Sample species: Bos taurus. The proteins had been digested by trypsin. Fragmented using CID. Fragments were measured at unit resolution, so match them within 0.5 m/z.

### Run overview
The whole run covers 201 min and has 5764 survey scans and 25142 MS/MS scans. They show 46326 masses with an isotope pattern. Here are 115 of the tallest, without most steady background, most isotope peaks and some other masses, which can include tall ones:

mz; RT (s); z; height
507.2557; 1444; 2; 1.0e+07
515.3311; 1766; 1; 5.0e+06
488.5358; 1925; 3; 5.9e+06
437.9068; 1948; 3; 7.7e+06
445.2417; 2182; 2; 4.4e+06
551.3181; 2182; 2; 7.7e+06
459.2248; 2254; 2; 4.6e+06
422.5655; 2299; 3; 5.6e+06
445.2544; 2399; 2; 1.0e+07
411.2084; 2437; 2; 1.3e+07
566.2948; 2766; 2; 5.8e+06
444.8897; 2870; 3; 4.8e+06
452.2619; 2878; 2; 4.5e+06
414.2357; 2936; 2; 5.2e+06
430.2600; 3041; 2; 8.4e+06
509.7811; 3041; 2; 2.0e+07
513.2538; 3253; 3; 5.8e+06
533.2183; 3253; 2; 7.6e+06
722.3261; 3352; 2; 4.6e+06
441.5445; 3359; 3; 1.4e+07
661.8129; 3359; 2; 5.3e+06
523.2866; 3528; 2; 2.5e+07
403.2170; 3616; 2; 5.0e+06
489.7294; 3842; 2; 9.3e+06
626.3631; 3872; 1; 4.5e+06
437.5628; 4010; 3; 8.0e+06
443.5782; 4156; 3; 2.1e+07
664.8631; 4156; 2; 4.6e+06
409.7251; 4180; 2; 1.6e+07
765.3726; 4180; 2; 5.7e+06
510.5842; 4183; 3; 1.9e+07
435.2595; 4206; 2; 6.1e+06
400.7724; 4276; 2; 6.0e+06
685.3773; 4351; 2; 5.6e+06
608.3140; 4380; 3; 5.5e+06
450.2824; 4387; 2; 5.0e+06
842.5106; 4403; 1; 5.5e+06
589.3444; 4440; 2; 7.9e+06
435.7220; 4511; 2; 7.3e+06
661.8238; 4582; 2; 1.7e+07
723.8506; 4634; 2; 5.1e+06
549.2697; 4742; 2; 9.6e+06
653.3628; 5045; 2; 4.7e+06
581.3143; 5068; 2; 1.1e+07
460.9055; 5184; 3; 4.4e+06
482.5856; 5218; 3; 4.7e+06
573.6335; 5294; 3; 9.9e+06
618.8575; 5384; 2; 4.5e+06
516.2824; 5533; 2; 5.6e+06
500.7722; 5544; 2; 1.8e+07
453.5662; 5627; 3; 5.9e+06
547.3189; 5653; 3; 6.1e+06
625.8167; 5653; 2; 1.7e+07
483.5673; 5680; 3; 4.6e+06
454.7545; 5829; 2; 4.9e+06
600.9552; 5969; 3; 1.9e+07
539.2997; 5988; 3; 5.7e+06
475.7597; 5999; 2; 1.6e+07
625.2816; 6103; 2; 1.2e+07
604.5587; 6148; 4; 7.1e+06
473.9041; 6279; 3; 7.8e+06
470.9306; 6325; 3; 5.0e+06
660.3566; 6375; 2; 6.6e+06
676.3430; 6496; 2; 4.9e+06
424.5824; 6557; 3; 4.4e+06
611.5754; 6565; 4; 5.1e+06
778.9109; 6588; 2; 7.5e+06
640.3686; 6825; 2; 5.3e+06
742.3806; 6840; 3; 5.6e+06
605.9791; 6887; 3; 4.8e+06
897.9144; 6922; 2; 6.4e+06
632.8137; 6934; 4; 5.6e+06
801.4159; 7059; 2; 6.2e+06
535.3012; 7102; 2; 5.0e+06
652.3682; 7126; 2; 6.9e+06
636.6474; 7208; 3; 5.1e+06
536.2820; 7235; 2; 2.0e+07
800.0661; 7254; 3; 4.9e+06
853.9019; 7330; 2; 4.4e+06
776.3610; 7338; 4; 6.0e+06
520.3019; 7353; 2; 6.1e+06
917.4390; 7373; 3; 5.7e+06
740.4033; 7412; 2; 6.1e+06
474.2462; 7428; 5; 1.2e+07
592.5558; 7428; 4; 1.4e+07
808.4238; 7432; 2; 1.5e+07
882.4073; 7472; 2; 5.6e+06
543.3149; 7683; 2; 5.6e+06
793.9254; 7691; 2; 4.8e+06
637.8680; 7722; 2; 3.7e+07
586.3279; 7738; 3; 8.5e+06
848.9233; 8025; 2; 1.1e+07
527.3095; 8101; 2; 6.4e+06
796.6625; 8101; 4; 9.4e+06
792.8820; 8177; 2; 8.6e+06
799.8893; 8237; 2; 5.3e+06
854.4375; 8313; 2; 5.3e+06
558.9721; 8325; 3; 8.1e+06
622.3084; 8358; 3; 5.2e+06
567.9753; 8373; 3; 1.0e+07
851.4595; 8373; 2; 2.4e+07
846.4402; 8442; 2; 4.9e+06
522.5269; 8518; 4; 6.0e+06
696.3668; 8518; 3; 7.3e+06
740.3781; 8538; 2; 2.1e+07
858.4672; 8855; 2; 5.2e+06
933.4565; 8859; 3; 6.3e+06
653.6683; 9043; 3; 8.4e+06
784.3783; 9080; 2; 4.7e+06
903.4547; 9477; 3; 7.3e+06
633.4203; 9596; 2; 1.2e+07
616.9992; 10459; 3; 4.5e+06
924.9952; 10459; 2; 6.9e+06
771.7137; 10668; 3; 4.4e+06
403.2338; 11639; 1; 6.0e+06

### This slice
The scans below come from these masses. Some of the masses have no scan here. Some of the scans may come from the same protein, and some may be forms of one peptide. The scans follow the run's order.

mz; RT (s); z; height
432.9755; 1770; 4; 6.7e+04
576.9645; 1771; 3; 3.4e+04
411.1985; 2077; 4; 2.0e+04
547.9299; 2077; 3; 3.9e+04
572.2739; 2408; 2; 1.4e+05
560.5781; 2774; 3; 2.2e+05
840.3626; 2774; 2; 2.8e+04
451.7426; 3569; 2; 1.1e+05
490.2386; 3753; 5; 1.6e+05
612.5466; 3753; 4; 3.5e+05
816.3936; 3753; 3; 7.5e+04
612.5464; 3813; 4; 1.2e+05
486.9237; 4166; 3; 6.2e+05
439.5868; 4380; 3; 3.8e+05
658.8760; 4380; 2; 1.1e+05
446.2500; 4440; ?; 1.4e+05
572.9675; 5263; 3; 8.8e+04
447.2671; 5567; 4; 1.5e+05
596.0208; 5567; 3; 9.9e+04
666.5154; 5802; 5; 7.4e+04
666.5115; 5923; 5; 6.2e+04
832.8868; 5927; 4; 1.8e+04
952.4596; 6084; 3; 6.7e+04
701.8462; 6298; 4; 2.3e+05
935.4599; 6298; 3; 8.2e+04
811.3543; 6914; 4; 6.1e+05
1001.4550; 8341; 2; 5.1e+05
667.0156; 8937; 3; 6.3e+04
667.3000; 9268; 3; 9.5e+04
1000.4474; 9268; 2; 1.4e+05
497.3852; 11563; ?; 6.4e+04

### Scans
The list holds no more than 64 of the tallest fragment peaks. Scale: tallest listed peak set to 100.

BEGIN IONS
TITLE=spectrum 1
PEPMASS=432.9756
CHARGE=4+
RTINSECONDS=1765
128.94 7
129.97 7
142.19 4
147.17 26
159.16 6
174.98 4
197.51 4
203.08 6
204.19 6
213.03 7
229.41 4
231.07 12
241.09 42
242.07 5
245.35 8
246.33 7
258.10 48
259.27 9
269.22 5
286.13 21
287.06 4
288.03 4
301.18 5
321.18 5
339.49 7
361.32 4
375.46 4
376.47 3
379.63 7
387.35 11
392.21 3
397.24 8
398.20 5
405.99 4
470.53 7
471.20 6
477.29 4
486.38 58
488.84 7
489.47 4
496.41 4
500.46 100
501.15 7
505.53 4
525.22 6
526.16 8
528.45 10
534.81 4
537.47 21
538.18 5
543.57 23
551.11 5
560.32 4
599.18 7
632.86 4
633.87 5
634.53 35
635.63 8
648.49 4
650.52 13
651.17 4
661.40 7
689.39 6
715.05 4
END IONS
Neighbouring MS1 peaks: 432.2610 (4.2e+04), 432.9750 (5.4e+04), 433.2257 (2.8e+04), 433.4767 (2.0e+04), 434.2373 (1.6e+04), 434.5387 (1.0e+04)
Interpreted peaks:
* 147.17 = y1
* 301.18 = y3
* 560.32 = y6
* 689.39 = y7
* 486.38 = y10++
* 650.52 = y13++
* 500.46 = y15+++
* 543.57 = y16+++
* 231.07 = b2
* 501.15 = b5
* 528.45 = b16+++
* 537.47 = y16-H2O+++
* 203.08 = a2
Leading candidate: TEAQAKEPGKEASTPGK (prob. 99%)

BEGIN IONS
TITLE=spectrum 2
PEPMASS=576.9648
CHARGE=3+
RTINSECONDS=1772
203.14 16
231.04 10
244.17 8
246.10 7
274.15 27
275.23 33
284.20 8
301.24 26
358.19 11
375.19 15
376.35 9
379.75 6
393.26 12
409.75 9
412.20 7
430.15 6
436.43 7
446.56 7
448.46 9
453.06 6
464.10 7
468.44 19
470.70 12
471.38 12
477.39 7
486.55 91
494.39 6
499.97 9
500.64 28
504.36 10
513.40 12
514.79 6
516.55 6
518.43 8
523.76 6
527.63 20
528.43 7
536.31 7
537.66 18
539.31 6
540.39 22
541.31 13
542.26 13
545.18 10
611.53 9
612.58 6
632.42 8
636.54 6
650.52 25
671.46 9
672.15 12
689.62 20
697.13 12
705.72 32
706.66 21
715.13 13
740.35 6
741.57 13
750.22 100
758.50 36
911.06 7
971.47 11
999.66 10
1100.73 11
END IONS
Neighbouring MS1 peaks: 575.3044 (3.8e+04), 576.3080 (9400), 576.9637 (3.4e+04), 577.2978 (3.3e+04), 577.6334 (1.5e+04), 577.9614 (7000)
The same neutral mass as scan 1, at another charge and at about the same time. Shared peaks include scan 1's b2, y3, y7, y10++, y13++ and y15+++.
Interpreted peaks:
* 301.24 = y3
* 689.62 = y7
* 971.47 = y10
* 486.55 = y10++
* 1100.73 = y11
* 650.52 = y13++
* 750.22 = y15++
* 500.64 = y15+++
* 231.04 = b2
* 430.15 = b4
* 758.50 = b7
* 379.75 = b7++
* 715.13 = b14++
* 671.46 = y7-H2O
* 412.20 = b4-H2O
* 740.35 = b7-H2O
* 203.14 = a2
* 274.15 = a3
* 284.20 = b3-H2O or y3-NH3
* 705.72 = y14-H2O++ or b14-H2O++
Leading candidate: TEAQAKEPGKEASTPGK (prob. 90%)

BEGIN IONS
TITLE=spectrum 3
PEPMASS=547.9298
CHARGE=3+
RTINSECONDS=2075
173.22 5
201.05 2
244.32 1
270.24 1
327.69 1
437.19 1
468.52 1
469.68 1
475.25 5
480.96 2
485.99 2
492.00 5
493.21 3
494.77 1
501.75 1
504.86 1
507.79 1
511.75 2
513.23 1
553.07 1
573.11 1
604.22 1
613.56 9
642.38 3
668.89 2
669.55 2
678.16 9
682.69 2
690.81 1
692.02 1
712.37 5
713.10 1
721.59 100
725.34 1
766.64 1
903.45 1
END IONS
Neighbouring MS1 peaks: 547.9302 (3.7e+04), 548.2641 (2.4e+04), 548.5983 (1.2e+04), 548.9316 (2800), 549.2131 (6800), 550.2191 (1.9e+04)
Interpreted peaks:
* 492.00 = y9++
* 613.56 = y12++
* 678.16 = y13++
* 721.59 = y14++
* 712.37 = y14-H2O++
* 642.38 = b7-H2O
* 173.22 = a2
Leading candidate: SLSEGADEKAN[+0.9840]GTHPK (prob. 95%)

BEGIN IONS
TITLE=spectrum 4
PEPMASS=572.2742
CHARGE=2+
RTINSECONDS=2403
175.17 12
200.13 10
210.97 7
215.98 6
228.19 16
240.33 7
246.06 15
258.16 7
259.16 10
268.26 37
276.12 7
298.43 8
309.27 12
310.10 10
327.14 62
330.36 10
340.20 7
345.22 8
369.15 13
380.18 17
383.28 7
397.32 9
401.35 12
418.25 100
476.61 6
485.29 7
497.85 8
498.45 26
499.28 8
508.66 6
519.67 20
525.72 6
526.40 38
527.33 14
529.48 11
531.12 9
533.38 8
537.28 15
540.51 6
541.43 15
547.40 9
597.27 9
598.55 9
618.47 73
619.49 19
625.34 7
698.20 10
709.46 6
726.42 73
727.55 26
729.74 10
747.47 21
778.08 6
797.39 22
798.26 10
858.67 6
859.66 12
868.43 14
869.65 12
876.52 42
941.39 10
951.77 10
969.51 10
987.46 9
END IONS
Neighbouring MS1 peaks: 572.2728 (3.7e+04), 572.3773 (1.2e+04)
Interpreted peaks:
* 175.17 = y1
* 418.25 = y4
* 547.40 = y5
* 618.47 = y6
* 747.47 = y7
* 876.52 = y8
* 268.26 = b2
* 397.32 = b3
* 526.40 = b4
* 597.27 = b5
* 726.42 = b6
* 797.39 = b7
* 868.43 = b8
* 969.51 = b9
* 485.29 = b9++
* 258.16 = y2-H2O
* 401.35 = y4-NH3
* 380.18 = b3-NH3
* 709.46 = b6-NH3
* 240.33 = a2
* 527.33 = b4 13C
* 619.49 = y6 13C
* 727.55 = b6 13C
* 798.26 = b7 13C
Leading candidate: [-17.0265]-QREEAEAATR (prob. 99%)

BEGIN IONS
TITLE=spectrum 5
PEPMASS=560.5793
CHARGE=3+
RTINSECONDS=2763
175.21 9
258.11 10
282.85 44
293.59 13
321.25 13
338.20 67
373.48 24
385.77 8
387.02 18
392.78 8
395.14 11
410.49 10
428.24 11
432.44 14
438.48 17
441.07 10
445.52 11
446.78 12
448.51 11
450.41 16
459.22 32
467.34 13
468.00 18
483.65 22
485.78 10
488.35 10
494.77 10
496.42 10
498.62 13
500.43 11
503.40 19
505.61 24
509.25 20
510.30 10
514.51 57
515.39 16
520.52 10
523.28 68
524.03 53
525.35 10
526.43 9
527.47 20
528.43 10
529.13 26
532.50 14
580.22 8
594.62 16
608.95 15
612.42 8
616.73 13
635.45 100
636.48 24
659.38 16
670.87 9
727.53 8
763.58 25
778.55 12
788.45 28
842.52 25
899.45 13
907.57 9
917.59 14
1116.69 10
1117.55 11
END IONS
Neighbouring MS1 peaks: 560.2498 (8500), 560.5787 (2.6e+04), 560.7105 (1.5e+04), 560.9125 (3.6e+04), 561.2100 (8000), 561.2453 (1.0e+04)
Interpreted peaks:
* 175.21 = y1
* 338.20 = y2
* 467.34 = y3
* 282.85 = y4++
* 635.45 = y5
* 763.58 = y6
* 446.78 = y7++
* 659.38 = b6
* 788.45 = b7
* 917.59 = b8
* 459.22 = b8++
* 523.28 = b9++
* 1116.69 = b10
* 385.77 = b7-H2O++
* 899.45 = b8-H2O
* 514.51 = b9-H2O++
* 636.48 = y5 13C
Leading candidate: N[+0.9840]GKDQDEEQAPEYR (prob. 90%)

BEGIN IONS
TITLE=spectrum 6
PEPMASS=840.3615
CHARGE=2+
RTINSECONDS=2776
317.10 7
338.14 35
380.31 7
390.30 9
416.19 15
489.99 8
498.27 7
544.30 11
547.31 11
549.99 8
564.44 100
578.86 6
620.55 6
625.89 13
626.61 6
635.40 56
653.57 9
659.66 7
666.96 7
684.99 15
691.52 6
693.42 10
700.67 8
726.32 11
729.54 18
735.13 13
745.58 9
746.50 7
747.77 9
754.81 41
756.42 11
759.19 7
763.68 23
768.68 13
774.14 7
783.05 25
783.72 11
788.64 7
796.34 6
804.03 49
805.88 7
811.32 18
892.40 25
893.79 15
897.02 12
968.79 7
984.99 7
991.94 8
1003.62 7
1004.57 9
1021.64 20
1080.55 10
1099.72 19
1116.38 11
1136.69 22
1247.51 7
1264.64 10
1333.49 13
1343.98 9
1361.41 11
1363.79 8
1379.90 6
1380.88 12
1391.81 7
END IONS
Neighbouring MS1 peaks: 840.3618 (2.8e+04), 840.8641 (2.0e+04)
The same neutral mass as scan 5, at another charge and at about the same time. Shared peaks include scan 5's b10, y2, y5 and y6.
Interpreted peaks:
* 338.14 = y2
* 564.44 = y4
* 635.40 = y5
* 763.68 = y6
* 892.40 = y7
* 1021.64 = y8
* 1136.69 = y9
* 1264.64 = y10
* 754.81 = y12++
* 783.05 = y13++
* 416.19 = b4
* 544.30 = b5
* 1116.38 = b10
* 547.31 = y4-NH3
* 1003.62 = y8-H2O
* 1004.57 = y8-NH3
* 1247.51 = y10-NH3
* 745.58 = y12-H2O++ or y6-H2O
Leading candidate: N[+0.9840]GKDQDEEQAPEYR (prob. 80%)

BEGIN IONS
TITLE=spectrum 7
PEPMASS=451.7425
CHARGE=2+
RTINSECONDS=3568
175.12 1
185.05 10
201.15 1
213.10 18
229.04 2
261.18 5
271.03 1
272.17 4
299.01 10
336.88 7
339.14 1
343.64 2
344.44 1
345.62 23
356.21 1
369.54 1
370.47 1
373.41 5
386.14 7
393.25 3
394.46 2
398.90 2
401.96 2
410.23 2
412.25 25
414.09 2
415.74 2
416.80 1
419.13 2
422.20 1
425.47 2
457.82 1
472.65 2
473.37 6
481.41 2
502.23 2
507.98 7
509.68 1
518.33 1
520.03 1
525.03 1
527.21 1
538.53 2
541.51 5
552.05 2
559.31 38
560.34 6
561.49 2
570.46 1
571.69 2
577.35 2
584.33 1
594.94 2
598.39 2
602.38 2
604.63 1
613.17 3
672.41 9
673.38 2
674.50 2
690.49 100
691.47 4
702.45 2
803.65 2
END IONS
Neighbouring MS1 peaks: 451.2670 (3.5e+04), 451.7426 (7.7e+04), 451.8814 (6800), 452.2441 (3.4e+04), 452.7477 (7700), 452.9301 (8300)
Interpreted peaks:
* 272.17 = y2
* 373.41 = y3
* 559.31 = y5
* 690.49 = y6
* 345.62 = y6++
* 803.65 = y7
* 213.10 = b2
* 473.37 = b4
* 412.25 = y4-H2O
* 672.41 = y6-H2O
* 185.05 = a2
* 560.34 = y5 13C
* 691.47 = y6 13C
Leading candidate: VLMEGTPR (prob. 99%)

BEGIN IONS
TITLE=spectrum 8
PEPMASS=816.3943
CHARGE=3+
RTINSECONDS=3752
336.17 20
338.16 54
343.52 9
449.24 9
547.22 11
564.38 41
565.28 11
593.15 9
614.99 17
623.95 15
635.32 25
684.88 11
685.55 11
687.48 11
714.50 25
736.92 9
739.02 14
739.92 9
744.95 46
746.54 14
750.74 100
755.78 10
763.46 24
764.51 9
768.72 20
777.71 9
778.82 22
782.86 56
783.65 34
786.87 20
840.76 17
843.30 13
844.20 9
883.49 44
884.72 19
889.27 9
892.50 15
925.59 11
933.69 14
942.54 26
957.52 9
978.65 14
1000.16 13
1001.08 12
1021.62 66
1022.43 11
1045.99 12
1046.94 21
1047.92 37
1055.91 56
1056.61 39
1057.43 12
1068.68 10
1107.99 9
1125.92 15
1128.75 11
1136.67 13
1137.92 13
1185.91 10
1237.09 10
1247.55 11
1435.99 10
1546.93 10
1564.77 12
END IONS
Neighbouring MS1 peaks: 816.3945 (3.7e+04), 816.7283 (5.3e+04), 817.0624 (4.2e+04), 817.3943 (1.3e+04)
Against scan 5, this peptide measures about 767.45 Da heavier. Shared peaks include scan 5's y2, y5 and y6. Moved by the same mass, divided by the ion's charge: that scan's b8++ to 843.30 (b14++ here).
Interpreted peaks:
* 338.16 = y2
* 564.38 = y4
* 635.32 = y5
* 763.46 = y6
* 892.50 = y7
* 1021.62 = y8
* 1136.67 = y9
* 1564.77 = y13
* 782.86 = y13++
* 840.76 = y14++
* 1000.16 = y16++
* 1056.61 = y17++
* 750.74 = y18+++
* 336.17 = b3
* 883.49 = b7
* 1068.68 = b9
* 778.82 = b13++
* 843.30 = b14++
* 942.54 = b16++
* 1055.91 = b18++
* 547.22 = y4-NH3
* 623.95 = y10-H2O++
* 933.69 = b16-H2O++
* 449.24 = b4 or y3-H2O
* 565.28 = y4 13C
* 764.51 = y6 13C
* 1022.43 = y8 13C
Leading candidate: VVHLYRN[+0.9840]GKDQDEEQAPEYR (prob. 90%); else VVHLYR[+0.9840]NGKDQDEEQAPEYR (prob. 5%)
The fragments leave the site open.

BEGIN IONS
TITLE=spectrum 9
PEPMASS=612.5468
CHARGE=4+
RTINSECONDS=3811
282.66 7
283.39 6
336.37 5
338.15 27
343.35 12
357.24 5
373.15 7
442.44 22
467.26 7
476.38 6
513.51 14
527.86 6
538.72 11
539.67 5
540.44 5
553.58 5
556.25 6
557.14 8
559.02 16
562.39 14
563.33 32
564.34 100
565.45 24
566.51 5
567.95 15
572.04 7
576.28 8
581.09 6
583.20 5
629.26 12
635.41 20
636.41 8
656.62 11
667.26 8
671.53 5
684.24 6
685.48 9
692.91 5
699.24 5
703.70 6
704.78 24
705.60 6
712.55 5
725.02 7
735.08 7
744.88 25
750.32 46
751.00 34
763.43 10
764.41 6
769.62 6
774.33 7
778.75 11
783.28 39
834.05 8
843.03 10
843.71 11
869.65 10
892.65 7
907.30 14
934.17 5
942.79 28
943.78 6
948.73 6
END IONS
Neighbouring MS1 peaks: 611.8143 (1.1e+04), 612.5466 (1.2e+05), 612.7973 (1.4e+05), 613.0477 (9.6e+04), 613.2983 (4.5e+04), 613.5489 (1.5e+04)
Same neutral mass as scan 8, in a different charge state. Shared peaks include that scan's b14++, b16++, y2, y4, y5, y6, y7 and y13++.
Interpreted peaks:
* 338.15 = y2
* 467.26 = y3
* 564.34 = y4
* 635.41 = y5
* 763.43 = y6
* 892.65 = y7
* 783.28 = y13++
* 336.37 = b3
* 442.44 = b7++
* 656.62 = b11++
* 778.75 = b13++
* 843.03 = b14++
* 907.30 = b15++
* 942.79 = b16++
* 750.32 = y18+++ or b6-H2O
* 565.45 = y4 13C
* 636.41 = y5 13C
Leading candidate: VVHLYRN[+0.9840]GKDQDEEQAPEYR (prob. 80%); else VVHLYRNGKDQ[+0.9840]DEEQAPEYR (prob. 5%); else VVHLYR[+0.9840]NGKDQDEEQAPEYR (prob. 5%)
The fragments leave the site open.

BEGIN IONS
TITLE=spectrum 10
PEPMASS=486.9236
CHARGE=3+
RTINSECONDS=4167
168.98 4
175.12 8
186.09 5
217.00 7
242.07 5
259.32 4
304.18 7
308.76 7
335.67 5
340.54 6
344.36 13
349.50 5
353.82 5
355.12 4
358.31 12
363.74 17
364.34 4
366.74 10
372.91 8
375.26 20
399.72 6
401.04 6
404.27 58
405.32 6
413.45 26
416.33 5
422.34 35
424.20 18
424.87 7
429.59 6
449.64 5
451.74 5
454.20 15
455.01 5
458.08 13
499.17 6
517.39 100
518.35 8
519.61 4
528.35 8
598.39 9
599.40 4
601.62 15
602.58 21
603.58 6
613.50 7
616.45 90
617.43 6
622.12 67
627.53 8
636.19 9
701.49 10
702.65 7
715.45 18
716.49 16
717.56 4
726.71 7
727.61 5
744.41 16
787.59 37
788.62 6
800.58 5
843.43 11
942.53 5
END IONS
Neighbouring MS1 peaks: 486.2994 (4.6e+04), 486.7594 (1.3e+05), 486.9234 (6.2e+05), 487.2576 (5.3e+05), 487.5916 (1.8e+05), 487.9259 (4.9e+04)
Interpreted peaks:
* 175.12 = y1
* 404.27 = y3
* 517.39 = y4
* 259.32 = y4++
* 616.45 = y5
* 308.76 = y5++
* 744.41 = y6
* 372.91 = y6++
* 622.12 = y10++
* 458.08 = y11+++
* 715.45 = b6
* 358.31 = b6++
* 843.43 = b7
* 422.34 = b7++
* 942.53 = b8
* 528.35 = b9++
* 598.39 = y5-H2O
* 363.74 = y6-H2O++
* 413.45 = b7-H2O++
* 405.32 = y3 13C
* 518.35 = y4 13C
* 617.43 = y5 13C
Leading candidate: SEKEQLQVLNDR (prob. 99%)

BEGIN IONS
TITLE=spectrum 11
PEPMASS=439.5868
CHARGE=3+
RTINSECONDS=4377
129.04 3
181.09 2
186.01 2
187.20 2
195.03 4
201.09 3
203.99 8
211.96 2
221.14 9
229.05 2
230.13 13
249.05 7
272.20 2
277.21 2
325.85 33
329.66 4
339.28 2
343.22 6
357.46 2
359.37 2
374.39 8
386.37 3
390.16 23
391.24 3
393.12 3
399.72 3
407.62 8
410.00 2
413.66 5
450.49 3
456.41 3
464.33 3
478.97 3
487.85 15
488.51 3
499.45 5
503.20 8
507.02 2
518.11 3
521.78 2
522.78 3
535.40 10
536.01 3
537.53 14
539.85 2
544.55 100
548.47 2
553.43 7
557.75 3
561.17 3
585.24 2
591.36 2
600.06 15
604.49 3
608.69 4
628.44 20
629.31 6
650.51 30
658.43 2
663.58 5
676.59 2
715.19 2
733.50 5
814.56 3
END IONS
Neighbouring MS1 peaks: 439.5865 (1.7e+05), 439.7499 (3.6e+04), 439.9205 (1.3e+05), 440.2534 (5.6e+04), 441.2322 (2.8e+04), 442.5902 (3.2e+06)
Interpreted peaks:
* 203.99 = y2
* 390.16 = y4
* 503.20 = y5
* 733.50 = y7
* 487.85 = y9++
* 325.85 = y9+++
* 544.55 = y10++
* 230.13 = b2
* 343.22 = b3
* 456.41 = b4
* 814.56 = b7
* 464.33 = b8++
* 535.40 = y10-H2O++
* 391.24 = y4 13C
Leading candidate: TQLLKETIGEGK (prob. 99%)

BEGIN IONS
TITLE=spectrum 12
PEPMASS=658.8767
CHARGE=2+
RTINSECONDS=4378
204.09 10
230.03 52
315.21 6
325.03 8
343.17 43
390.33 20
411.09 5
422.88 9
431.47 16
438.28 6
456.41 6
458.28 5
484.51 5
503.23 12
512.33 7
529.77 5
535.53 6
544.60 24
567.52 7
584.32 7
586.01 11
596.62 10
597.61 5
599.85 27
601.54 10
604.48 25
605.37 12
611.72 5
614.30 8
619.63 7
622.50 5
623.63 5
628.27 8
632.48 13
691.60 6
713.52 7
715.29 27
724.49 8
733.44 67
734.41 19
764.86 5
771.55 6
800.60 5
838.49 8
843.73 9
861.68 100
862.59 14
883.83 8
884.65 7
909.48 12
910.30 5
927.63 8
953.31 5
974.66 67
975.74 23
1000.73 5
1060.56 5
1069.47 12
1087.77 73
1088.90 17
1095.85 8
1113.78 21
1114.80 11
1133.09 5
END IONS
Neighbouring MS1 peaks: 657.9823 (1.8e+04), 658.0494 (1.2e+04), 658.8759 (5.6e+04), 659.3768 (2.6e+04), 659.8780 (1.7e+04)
Same neutral mass as scan 11, in a different charge state and at about the same time. Shared peaks include scan 11's b2, b3, b4, y2, y4, y5, y7 and y10++.
Interpreted peaks:
* 204.09 = y2
* 390.33 = y4
* 503.23 = y5
* 604.48 = y6
* 733.44 = y7
* 861.68 = y8
* 431.47 = y8++
* 974.66 = y9
* 1087.77 = y10
* 544.60 = y10++
* 230.03 = b2
* 343.17 = b3
* 456.41 = b4
* 584.32 = b5
* 713.52 = b6
* 927.63 = b8
* 1113.78 = b10
* 586.01 = b11++
* 438.28 = b4-H2O
* 567.52 = b5-NH3
* 1095.85 = b10-H2O
* 605.37 = y6 13C
* 734.41 = y7 13C
* 862.59 = y8 13C
* 975.74 = y9 13C
* 1088.90 = y10 13C
* 1114.80 = b10 13C
Leading candidate: TQLLKETIGEGK (prob. 99%)

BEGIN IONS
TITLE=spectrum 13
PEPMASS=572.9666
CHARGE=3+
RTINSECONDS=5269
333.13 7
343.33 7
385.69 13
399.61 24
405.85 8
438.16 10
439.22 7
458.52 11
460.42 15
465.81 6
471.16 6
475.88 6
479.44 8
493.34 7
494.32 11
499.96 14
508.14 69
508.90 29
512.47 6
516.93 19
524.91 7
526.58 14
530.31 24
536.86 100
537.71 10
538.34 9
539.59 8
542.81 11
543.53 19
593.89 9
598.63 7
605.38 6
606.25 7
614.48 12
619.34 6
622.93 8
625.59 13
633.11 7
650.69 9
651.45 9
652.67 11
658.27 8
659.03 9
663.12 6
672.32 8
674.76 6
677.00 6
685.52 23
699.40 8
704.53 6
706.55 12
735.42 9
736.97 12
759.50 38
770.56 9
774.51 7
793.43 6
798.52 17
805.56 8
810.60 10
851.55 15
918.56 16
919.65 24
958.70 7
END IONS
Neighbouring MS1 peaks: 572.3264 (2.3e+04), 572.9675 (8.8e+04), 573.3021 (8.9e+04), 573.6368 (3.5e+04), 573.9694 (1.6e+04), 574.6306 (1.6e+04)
Interpreted peaks:
* 543.53 = y5
* 919.65 = y8
* 460.42 = y8++
* 516.93 = y9++
* 614.48 = b6
* 685.52 = b7
* 343.33 = b7++
* 798.52 = b8
* 958.70 = b9
* 530.31 = b10++
* 508.14 = y9-H2O++
* 759.50 = y7 or y14++
Leading candidate: AKEVGEALC[+57.0215]TDPLVSK (prob. 90%)

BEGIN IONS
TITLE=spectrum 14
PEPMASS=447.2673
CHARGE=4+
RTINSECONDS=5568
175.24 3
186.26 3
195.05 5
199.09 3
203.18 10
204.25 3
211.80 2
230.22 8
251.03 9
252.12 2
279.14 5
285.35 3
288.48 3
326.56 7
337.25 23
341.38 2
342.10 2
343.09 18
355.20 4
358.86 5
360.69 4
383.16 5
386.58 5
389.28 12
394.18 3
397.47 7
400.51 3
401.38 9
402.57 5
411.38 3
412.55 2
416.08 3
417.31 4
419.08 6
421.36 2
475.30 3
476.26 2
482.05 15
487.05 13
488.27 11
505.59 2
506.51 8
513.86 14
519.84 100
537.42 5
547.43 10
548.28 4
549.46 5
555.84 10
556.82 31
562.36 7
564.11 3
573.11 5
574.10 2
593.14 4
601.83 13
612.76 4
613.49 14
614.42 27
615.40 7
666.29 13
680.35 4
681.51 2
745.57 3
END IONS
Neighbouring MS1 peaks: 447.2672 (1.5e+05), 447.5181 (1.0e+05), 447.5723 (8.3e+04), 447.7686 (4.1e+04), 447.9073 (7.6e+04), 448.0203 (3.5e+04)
Relative to scan 12, the neutral mass is about 469.30 Da heavier. Shared peaks include scan 12's b2 and b3. Shifted by that mass, divided by the ion's charge: scan 12's y8++ to 666.29 (y12++ here).
Interpreted peaks:
* 175.24 = y1
* 389.28 = y3
* 337.25 = y6++
* 487.05 = y9++
* 601.83 = y11++
* 666.29 = y12++
* 482.05 = y13+++
* 519.84 = y14+++
* 230.22 = b2
* 343.09 = b3
Leading candidate: TQLLKETIGEGKVTLR (prob. 99%)

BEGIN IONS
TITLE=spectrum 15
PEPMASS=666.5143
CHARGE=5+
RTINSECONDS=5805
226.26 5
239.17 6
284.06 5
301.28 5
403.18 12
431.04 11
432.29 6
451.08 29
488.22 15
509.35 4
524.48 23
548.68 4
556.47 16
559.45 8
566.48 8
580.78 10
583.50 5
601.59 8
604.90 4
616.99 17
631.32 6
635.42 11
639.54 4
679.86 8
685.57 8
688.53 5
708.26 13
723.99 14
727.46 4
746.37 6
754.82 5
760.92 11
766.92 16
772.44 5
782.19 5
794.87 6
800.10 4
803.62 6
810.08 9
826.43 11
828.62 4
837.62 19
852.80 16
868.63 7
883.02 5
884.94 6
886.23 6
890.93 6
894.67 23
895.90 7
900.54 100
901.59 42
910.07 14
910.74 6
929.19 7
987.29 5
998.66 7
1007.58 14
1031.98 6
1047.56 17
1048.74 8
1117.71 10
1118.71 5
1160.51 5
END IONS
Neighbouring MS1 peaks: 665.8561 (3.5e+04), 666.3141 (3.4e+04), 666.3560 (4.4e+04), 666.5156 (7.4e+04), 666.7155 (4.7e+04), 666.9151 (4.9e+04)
Interpreted peaks:
* 488.22 = y4
* 604.90 = y10++
* 723.99 = y18+++
* 852.80 = y21+++ or y7
* 910.07 = y23+++ or b24+++
Leading candidate: APESDTGDEEQDQERDAVFLKDNHLAIER as its M+1 isotope (prob. 40%); else APESDTGDEEQ[+0.9840]DQERDAVFLKDNHLAIER (prob. 25%); else APESDTGDEEQDQ[+0.9840]ERDAVFLKDNHLAIER (prob. 5%)

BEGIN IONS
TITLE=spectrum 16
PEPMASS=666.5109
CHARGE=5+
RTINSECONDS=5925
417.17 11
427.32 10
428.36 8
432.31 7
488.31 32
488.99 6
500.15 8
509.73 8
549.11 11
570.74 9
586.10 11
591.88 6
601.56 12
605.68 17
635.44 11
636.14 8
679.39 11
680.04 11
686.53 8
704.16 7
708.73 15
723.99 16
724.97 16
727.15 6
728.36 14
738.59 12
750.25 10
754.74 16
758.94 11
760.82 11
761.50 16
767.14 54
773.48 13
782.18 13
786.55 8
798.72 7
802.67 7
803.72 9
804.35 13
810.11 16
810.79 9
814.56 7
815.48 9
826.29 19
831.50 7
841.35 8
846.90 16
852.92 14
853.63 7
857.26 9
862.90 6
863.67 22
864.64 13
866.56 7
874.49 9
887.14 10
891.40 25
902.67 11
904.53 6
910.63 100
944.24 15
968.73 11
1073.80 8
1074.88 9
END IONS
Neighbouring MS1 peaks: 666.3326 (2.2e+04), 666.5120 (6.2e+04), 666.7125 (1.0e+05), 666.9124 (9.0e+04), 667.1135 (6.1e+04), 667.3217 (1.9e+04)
Interpreted peaks:
* 488.31 = y4
* 601.56 = y5
* 738.59 = y6
* 853.63 = y7
* 968.73 = y8
* 549.11 = y9++
* 605.68 = y10++
* 773.48 = b8
Leading candidate: APESDTGDEEQDQERDAVFLKDN[+0.9840]HLAIER (prob. 95%)

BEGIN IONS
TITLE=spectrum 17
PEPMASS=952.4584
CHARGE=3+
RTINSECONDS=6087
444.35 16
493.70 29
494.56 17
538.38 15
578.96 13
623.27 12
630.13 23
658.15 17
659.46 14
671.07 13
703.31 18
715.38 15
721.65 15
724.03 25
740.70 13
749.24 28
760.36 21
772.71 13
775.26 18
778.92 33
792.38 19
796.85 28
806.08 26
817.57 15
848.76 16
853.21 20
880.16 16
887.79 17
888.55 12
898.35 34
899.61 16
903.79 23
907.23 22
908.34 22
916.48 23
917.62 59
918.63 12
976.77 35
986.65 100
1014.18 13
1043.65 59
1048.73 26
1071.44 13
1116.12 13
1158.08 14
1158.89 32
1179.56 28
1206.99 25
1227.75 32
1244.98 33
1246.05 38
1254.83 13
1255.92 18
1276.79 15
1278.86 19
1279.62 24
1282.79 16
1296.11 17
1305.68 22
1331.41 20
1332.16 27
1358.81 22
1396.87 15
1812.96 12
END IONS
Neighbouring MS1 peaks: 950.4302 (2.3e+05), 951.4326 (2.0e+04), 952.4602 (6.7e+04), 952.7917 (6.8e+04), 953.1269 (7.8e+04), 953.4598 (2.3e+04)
Interpreted peaks:
* 444.35 = y4
* 986.65 = y9
* 1043.65 = y10
* 1158.89 = y11
* 1246.05 = y12
* 1358.81 = y13
* 1276.79 = y26++
* 903.79 = y27+++
* 1396.87 = b14
* 806.08 = b16++
* 1812.96 = b18
* 907.23 = b18++
* 1048.73 = b21++
* 1206.99 = b24++
* 1305.68 = b26++
* 1227.75 = y12-H2O
* 740.70 = b15-H2O++
* 898.35 = b18-H2O++
Leading candidate: FRGAGTTSSTDSLDTLSN[+0.9840]GPEGC[+57.0215]VVVAR (prob. 90%)

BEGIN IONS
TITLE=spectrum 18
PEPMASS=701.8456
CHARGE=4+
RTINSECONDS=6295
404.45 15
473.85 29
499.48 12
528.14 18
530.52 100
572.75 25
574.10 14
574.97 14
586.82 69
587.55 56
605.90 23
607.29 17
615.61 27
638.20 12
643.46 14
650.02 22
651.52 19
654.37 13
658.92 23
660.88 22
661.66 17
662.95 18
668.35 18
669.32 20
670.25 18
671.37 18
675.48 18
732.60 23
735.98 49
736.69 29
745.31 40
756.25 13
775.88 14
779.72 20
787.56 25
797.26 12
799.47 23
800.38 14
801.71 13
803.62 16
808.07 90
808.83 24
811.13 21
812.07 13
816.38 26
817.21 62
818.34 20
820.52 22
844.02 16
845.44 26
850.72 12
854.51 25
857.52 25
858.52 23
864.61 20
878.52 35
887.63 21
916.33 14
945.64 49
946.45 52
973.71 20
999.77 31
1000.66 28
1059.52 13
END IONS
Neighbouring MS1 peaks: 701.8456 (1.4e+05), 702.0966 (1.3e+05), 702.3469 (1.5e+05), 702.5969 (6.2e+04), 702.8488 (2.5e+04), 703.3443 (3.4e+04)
Interpreted peaks:
* 675.48 = y6
* 803.62 = y7
* 945.64 = y9
* 946.45 = b8
* 1059.52 = b9
* 530.52 = b9++
* 586.82 = b10++
* 735.98 = b13++
* 817.21 = y16++ or b7
Leading candidate: HHQEEVGELLGQIQSSSAAQTQAEAR (prob. 99%)

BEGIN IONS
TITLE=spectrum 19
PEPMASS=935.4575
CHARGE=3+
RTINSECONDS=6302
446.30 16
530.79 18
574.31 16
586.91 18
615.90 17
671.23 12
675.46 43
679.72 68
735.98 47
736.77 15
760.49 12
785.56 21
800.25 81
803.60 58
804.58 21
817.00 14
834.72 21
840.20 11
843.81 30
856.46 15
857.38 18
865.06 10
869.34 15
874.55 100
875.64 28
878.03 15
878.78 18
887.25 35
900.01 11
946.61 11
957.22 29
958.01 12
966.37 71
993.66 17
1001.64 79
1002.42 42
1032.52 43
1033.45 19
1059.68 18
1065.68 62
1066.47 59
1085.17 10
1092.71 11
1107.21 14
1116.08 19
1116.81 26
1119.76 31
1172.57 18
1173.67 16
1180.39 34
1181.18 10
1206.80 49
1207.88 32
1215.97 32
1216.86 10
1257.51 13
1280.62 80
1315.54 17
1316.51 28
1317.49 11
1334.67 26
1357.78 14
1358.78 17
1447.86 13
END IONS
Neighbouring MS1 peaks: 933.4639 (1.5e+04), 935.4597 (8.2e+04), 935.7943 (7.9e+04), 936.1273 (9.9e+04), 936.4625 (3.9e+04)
The same neutral mass as scan 18, in a different charge state and at about the same time. The peaks in common include that scan's b8, b9, b10++, b13++, y6 and y7.
Interpreted peaks:
* 446.30 = y4
* 574.31 = y5
* 675.46 = y6
* 803.60 = y7
* 874.55 = y8
* 1032.52 = y10
* 1119.76 = y11
* 1206.80 = y12
* 1334.67 = y13
* 1447.86 = y14
* 817.00 = y16++
* 760.49 = b6
* 946.61 = b8
* 1059.68 = b9
* 1172.57 = b10
* 586.91 = b10++
* 1357.78 = b12
* 679.72 = b12++
* 735.98 = b13++
* 800.25 = b14++
* 843.81 = b15++
* 887.25 = b16++
* 966.37 = b18++
* 1001.64 = b19++
* 1065.68 = b20++
* 1116.08 = b21++
* 1180.39 = b22++
* 1215.97 = b23++
* 785.56 = y7-H2O
* 856.46 = y8-H2O
* 834.72 = b15-H2O++
* 957.22 = b18-H2O++
* 1107.21 = b21-H2O++
* 804.58 = y7 13C
* 875.64 = y8 13C
* 1033.45 = y10 13C
* 1173.67 = b10 13C
* 1207.88 = y12 13C
Leading candidate: HHQEEVGELLGQIQSSSAAQTQAEAR (prob. 99%)

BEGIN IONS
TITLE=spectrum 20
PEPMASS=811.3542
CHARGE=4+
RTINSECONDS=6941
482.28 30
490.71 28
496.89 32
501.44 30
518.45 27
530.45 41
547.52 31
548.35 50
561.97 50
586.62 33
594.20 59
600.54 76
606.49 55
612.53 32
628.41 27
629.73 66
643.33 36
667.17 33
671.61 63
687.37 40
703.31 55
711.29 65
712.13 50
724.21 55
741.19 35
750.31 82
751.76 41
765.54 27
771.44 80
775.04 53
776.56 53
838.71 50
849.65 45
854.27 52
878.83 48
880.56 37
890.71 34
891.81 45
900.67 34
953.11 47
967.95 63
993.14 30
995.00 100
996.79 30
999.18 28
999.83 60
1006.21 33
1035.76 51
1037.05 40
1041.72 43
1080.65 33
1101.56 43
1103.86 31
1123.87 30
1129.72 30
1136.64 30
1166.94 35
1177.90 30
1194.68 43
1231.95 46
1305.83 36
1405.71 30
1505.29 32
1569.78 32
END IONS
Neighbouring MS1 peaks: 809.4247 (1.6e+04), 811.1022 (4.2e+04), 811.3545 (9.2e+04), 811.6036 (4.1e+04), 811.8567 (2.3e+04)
Interpreted peaks: none made
Leading candidate: none found

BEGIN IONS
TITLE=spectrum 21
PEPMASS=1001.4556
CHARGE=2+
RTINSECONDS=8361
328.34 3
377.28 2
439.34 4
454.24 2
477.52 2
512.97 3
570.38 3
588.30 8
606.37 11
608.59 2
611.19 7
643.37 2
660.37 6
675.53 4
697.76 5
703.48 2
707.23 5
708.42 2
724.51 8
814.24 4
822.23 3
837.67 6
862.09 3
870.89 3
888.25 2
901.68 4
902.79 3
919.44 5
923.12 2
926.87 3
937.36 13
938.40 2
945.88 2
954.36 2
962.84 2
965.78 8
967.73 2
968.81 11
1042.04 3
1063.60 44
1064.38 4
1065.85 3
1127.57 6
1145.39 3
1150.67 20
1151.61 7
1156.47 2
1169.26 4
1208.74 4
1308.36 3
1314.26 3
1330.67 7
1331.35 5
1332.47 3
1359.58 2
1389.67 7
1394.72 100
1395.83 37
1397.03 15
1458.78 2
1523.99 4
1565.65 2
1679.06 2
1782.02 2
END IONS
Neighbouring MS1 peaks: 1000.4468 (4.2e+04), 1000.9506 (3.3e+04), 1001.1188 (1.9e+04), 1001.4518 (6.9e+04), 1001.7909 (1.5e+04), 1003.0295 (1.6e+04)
Interpreted peaks:
* 611.19 = y5
* 724.51 = y6
* 837.67 = y7
* 1063.60 = y9
* 1150.67 = y10
* 1394.72 = y12
* 1523.99 = y13
* 606.37 = b5
* 703.48 = b6
* 937.36 = b8
* 1389.67 = b12
* 588.30 = b5-H2O
* 919.44 = b8-H2O
* 1145.39 = b10-H2O
* 1458.78 = b13-H2O
* 938.40 = b8 13C
* 1151.61 = y10 13C
* 1395.83 = y12 13C
Leading candidate: MEDTEPFSPELLSAMM[+15.9949]R as its M+2 isotope (prob. 55%); else MEDTEPFSPELLSAM[+15.9949]MR as its M+2 isotope (prob. 45%)
The fragments leave the site open.

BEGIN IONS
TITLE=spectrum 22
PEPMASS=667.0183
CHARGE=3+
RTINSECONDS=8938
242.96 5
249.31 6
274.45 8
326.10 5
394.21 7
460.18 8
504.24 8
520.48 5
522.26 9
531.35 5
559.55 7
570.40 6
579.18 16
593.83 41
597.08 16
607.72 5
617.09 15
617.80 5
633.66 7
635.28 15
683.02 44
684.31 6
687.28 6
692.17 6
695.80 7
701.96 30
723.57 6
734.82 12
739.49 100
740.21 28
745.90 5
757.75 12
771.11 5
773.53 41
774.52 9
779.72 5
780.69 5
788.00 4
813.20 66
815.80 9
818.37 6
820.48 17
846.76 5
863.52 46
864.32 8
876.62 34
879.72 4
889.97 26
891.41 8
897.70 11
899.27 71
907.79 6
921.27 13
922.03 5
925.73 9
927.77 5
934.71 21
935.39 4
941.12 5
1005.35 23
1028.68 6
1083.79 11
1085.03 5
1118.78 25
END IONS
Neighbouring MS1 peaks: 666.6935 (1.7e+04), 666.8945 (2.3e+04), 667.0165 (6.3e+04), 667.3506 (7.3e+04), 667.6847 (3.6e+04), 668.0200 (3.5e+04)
Interpreted peaks:
* 820.48 = y6
* 597.08 = y10++
* 683.02 = y12++
* 739.49 = y13++
* 813.20 = y14++
* 863.52 = y15++
* 899.27 = y16++
* 934.71 = y17++
* 522.26 = b5
* 635.28 = b6
* 889.97 = y16-H2O++
* 925.73 = y17-H2O++
* 504.24 = b5-H2O
Leading candidate: MAATFIGN[+0.9840]STAIQELFKR (prob. 65%); else MAATFIGNSTAIQ[+0.9840]ELFKR (prob. 25%)
The fragments leave the site open.

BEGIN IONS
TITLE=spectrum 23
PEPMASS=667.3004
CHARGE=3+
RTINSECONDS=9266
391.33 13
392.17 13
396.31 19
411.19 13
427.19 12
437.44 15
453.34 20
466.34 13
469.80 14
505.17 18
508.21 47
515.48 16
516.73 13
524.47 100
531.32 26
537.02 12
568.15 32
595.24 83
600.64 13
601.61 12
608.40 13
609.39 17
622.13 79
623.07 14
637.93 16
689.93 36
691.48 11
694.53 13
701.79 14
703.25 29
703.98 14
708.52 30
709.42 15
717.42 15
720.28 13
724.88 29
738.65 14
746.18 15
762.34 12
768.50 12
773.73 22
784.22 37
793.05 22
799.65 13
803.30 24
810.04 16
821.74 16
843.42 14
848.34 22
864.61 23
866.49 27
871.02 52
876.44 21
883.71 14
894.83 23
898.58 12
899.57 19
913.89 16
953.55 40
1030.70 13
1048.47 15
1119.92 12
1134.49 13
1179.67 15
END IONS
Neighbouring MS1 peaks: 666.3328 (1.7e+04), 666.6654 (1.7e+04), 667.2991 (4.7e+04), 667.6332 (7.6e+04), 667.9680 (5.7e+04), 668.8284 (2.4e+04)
Interpreted peaks:
* 437.44 = y3
* 508.21 = y4
* 595.24 = y5
* 708.52 = y6
* 524.47 = y9++
* 1134.49 = y10
* 568.15 = y10++
* 689.93 = y12++
* 392.17 = b3
* 622.13 = b5
* 866.49 = b7
* 953.55 = b8
* 1179.67 = b10
* 848.34 = b7-H2O or b15++
* 623.07 = b5 13C
* 709.42 = y6 13C
Leading candidate: M[+15.9949]EDTEPFSPELLSAMMR (prob. 99%)

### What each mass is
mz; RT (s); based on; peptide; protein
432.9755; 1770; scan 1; TEAQAKEPGKEASTPGK; NEFH
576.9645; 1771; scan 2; TEAQAKEPGKEASTPGK; NEFH
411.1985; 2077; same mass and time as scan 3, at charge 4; SLSEGADEKAN[+0.9840]GTHPK; PSD3
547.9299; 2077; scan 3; SLSEGADEKAN[+0.9840]GTHPK; PSD3
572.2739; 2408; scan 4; [-17.0265]-QREEAEAATR; NEFH
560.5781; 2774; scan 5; N[+0.9840]GKDQDEEQAPEYR; MOG
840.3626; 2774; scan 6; N[+0.9840]GKDQDEEQAPEYR (uncertain); MOG, if the peptide is right
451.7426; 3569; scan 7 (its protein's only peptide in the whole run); VLMEGTPR; SLC30A3 (rests on one peptide)
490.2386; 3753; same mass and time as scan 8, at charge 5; VVHLYRN[+0.9840]GKDQDEEQAPEYR (site uncertain); MOG
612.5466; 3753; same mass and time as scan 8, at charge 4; VVHLYRN[+0.9840]GKDQDEEQAPEYR (site uncertain); MOG
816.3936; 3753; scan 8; VVHLYRN[+0.9840]GKDQDEEQAPEYR (site uncertain); MOG
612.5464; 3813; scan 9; VVHLYRN[+0.9840]GKDQDEEQAPEYR (site uncertain); MOG
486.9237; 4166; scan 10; SEKEQLQVLNDR; NEFH
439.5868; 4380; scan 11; TQLLKETIGEGK; MOG
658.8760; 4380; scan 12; TQLLKETIGEGK; MOG
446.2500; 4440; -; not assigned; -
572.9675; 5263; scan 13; AKEVGEALC[+57.0215]TDPLVSK; ALDH5A1
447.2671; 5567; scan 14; TQLLKETIGEGKVTLR; MOG
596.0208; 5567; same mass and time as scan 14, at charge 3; TQLLKETIGEGKVTLR; MOG
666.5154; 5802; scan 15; APESDTGDEEQDQERDAVFLKDNHLAIER as its M+1 isotope (only a guess); EPB41L1, if the peptide is right
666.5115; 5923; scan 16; APESDTGDEEQDQERDAVFLKDN[+0.9840]HLAIER; EPB41L1
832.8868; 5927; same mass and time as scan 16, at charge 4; APESDTGDEEQDQERDAVFLKDN[+0.9840]HLAIER; EPB41L1
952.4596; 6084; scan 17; FRGAGTTSSTDSLDTLSN[+0.9840]GPEGC[+57.0215]VVVAR; NEFH
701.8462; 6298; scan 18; HHQEEVGELLGQIQSSSAAQTQAEAR; NEFH
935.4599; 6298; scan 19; HHQEEVGELLGQIQSSSAAQTQAEAR; NEFH
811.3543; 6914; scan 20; not assigned; -
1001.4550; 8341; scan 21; MEDTEPFSPELLSAMM[+15.9949]R as its M+2 isotope (site uncertain); GNAO1
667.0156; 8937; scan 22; MAATFIGN[+0.9840]STAIQELFKR (site uncertain); TUBB4A
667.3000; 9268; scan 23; M[+15.9949]EDTEPFSPELLSAMMR; GNAO1
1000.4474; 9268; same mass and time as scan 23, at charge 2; M[+15.9949]EDTEPFSPELLSAMMR; GNAO1
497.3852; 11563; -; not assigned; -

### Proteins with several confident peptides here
- Scans 1, 2, 4, 10, 17, 18 and 19: 5 peptides of Neurofilament heavy polypeptide (NEFH, A0AAA9TL86). These scans cover residues 63-102, 186-195, 228-253 and 1023-1039 of its 1069 residues.
- Scans 5, 8, 9, 11, 12 and 14: 4 peptides of Myelin-oligodendrocyte glycoprotein (MOG, P55803). These scans cover residues 75-94 and 97-112 of its 246 residues. Scan 6 may belong here too.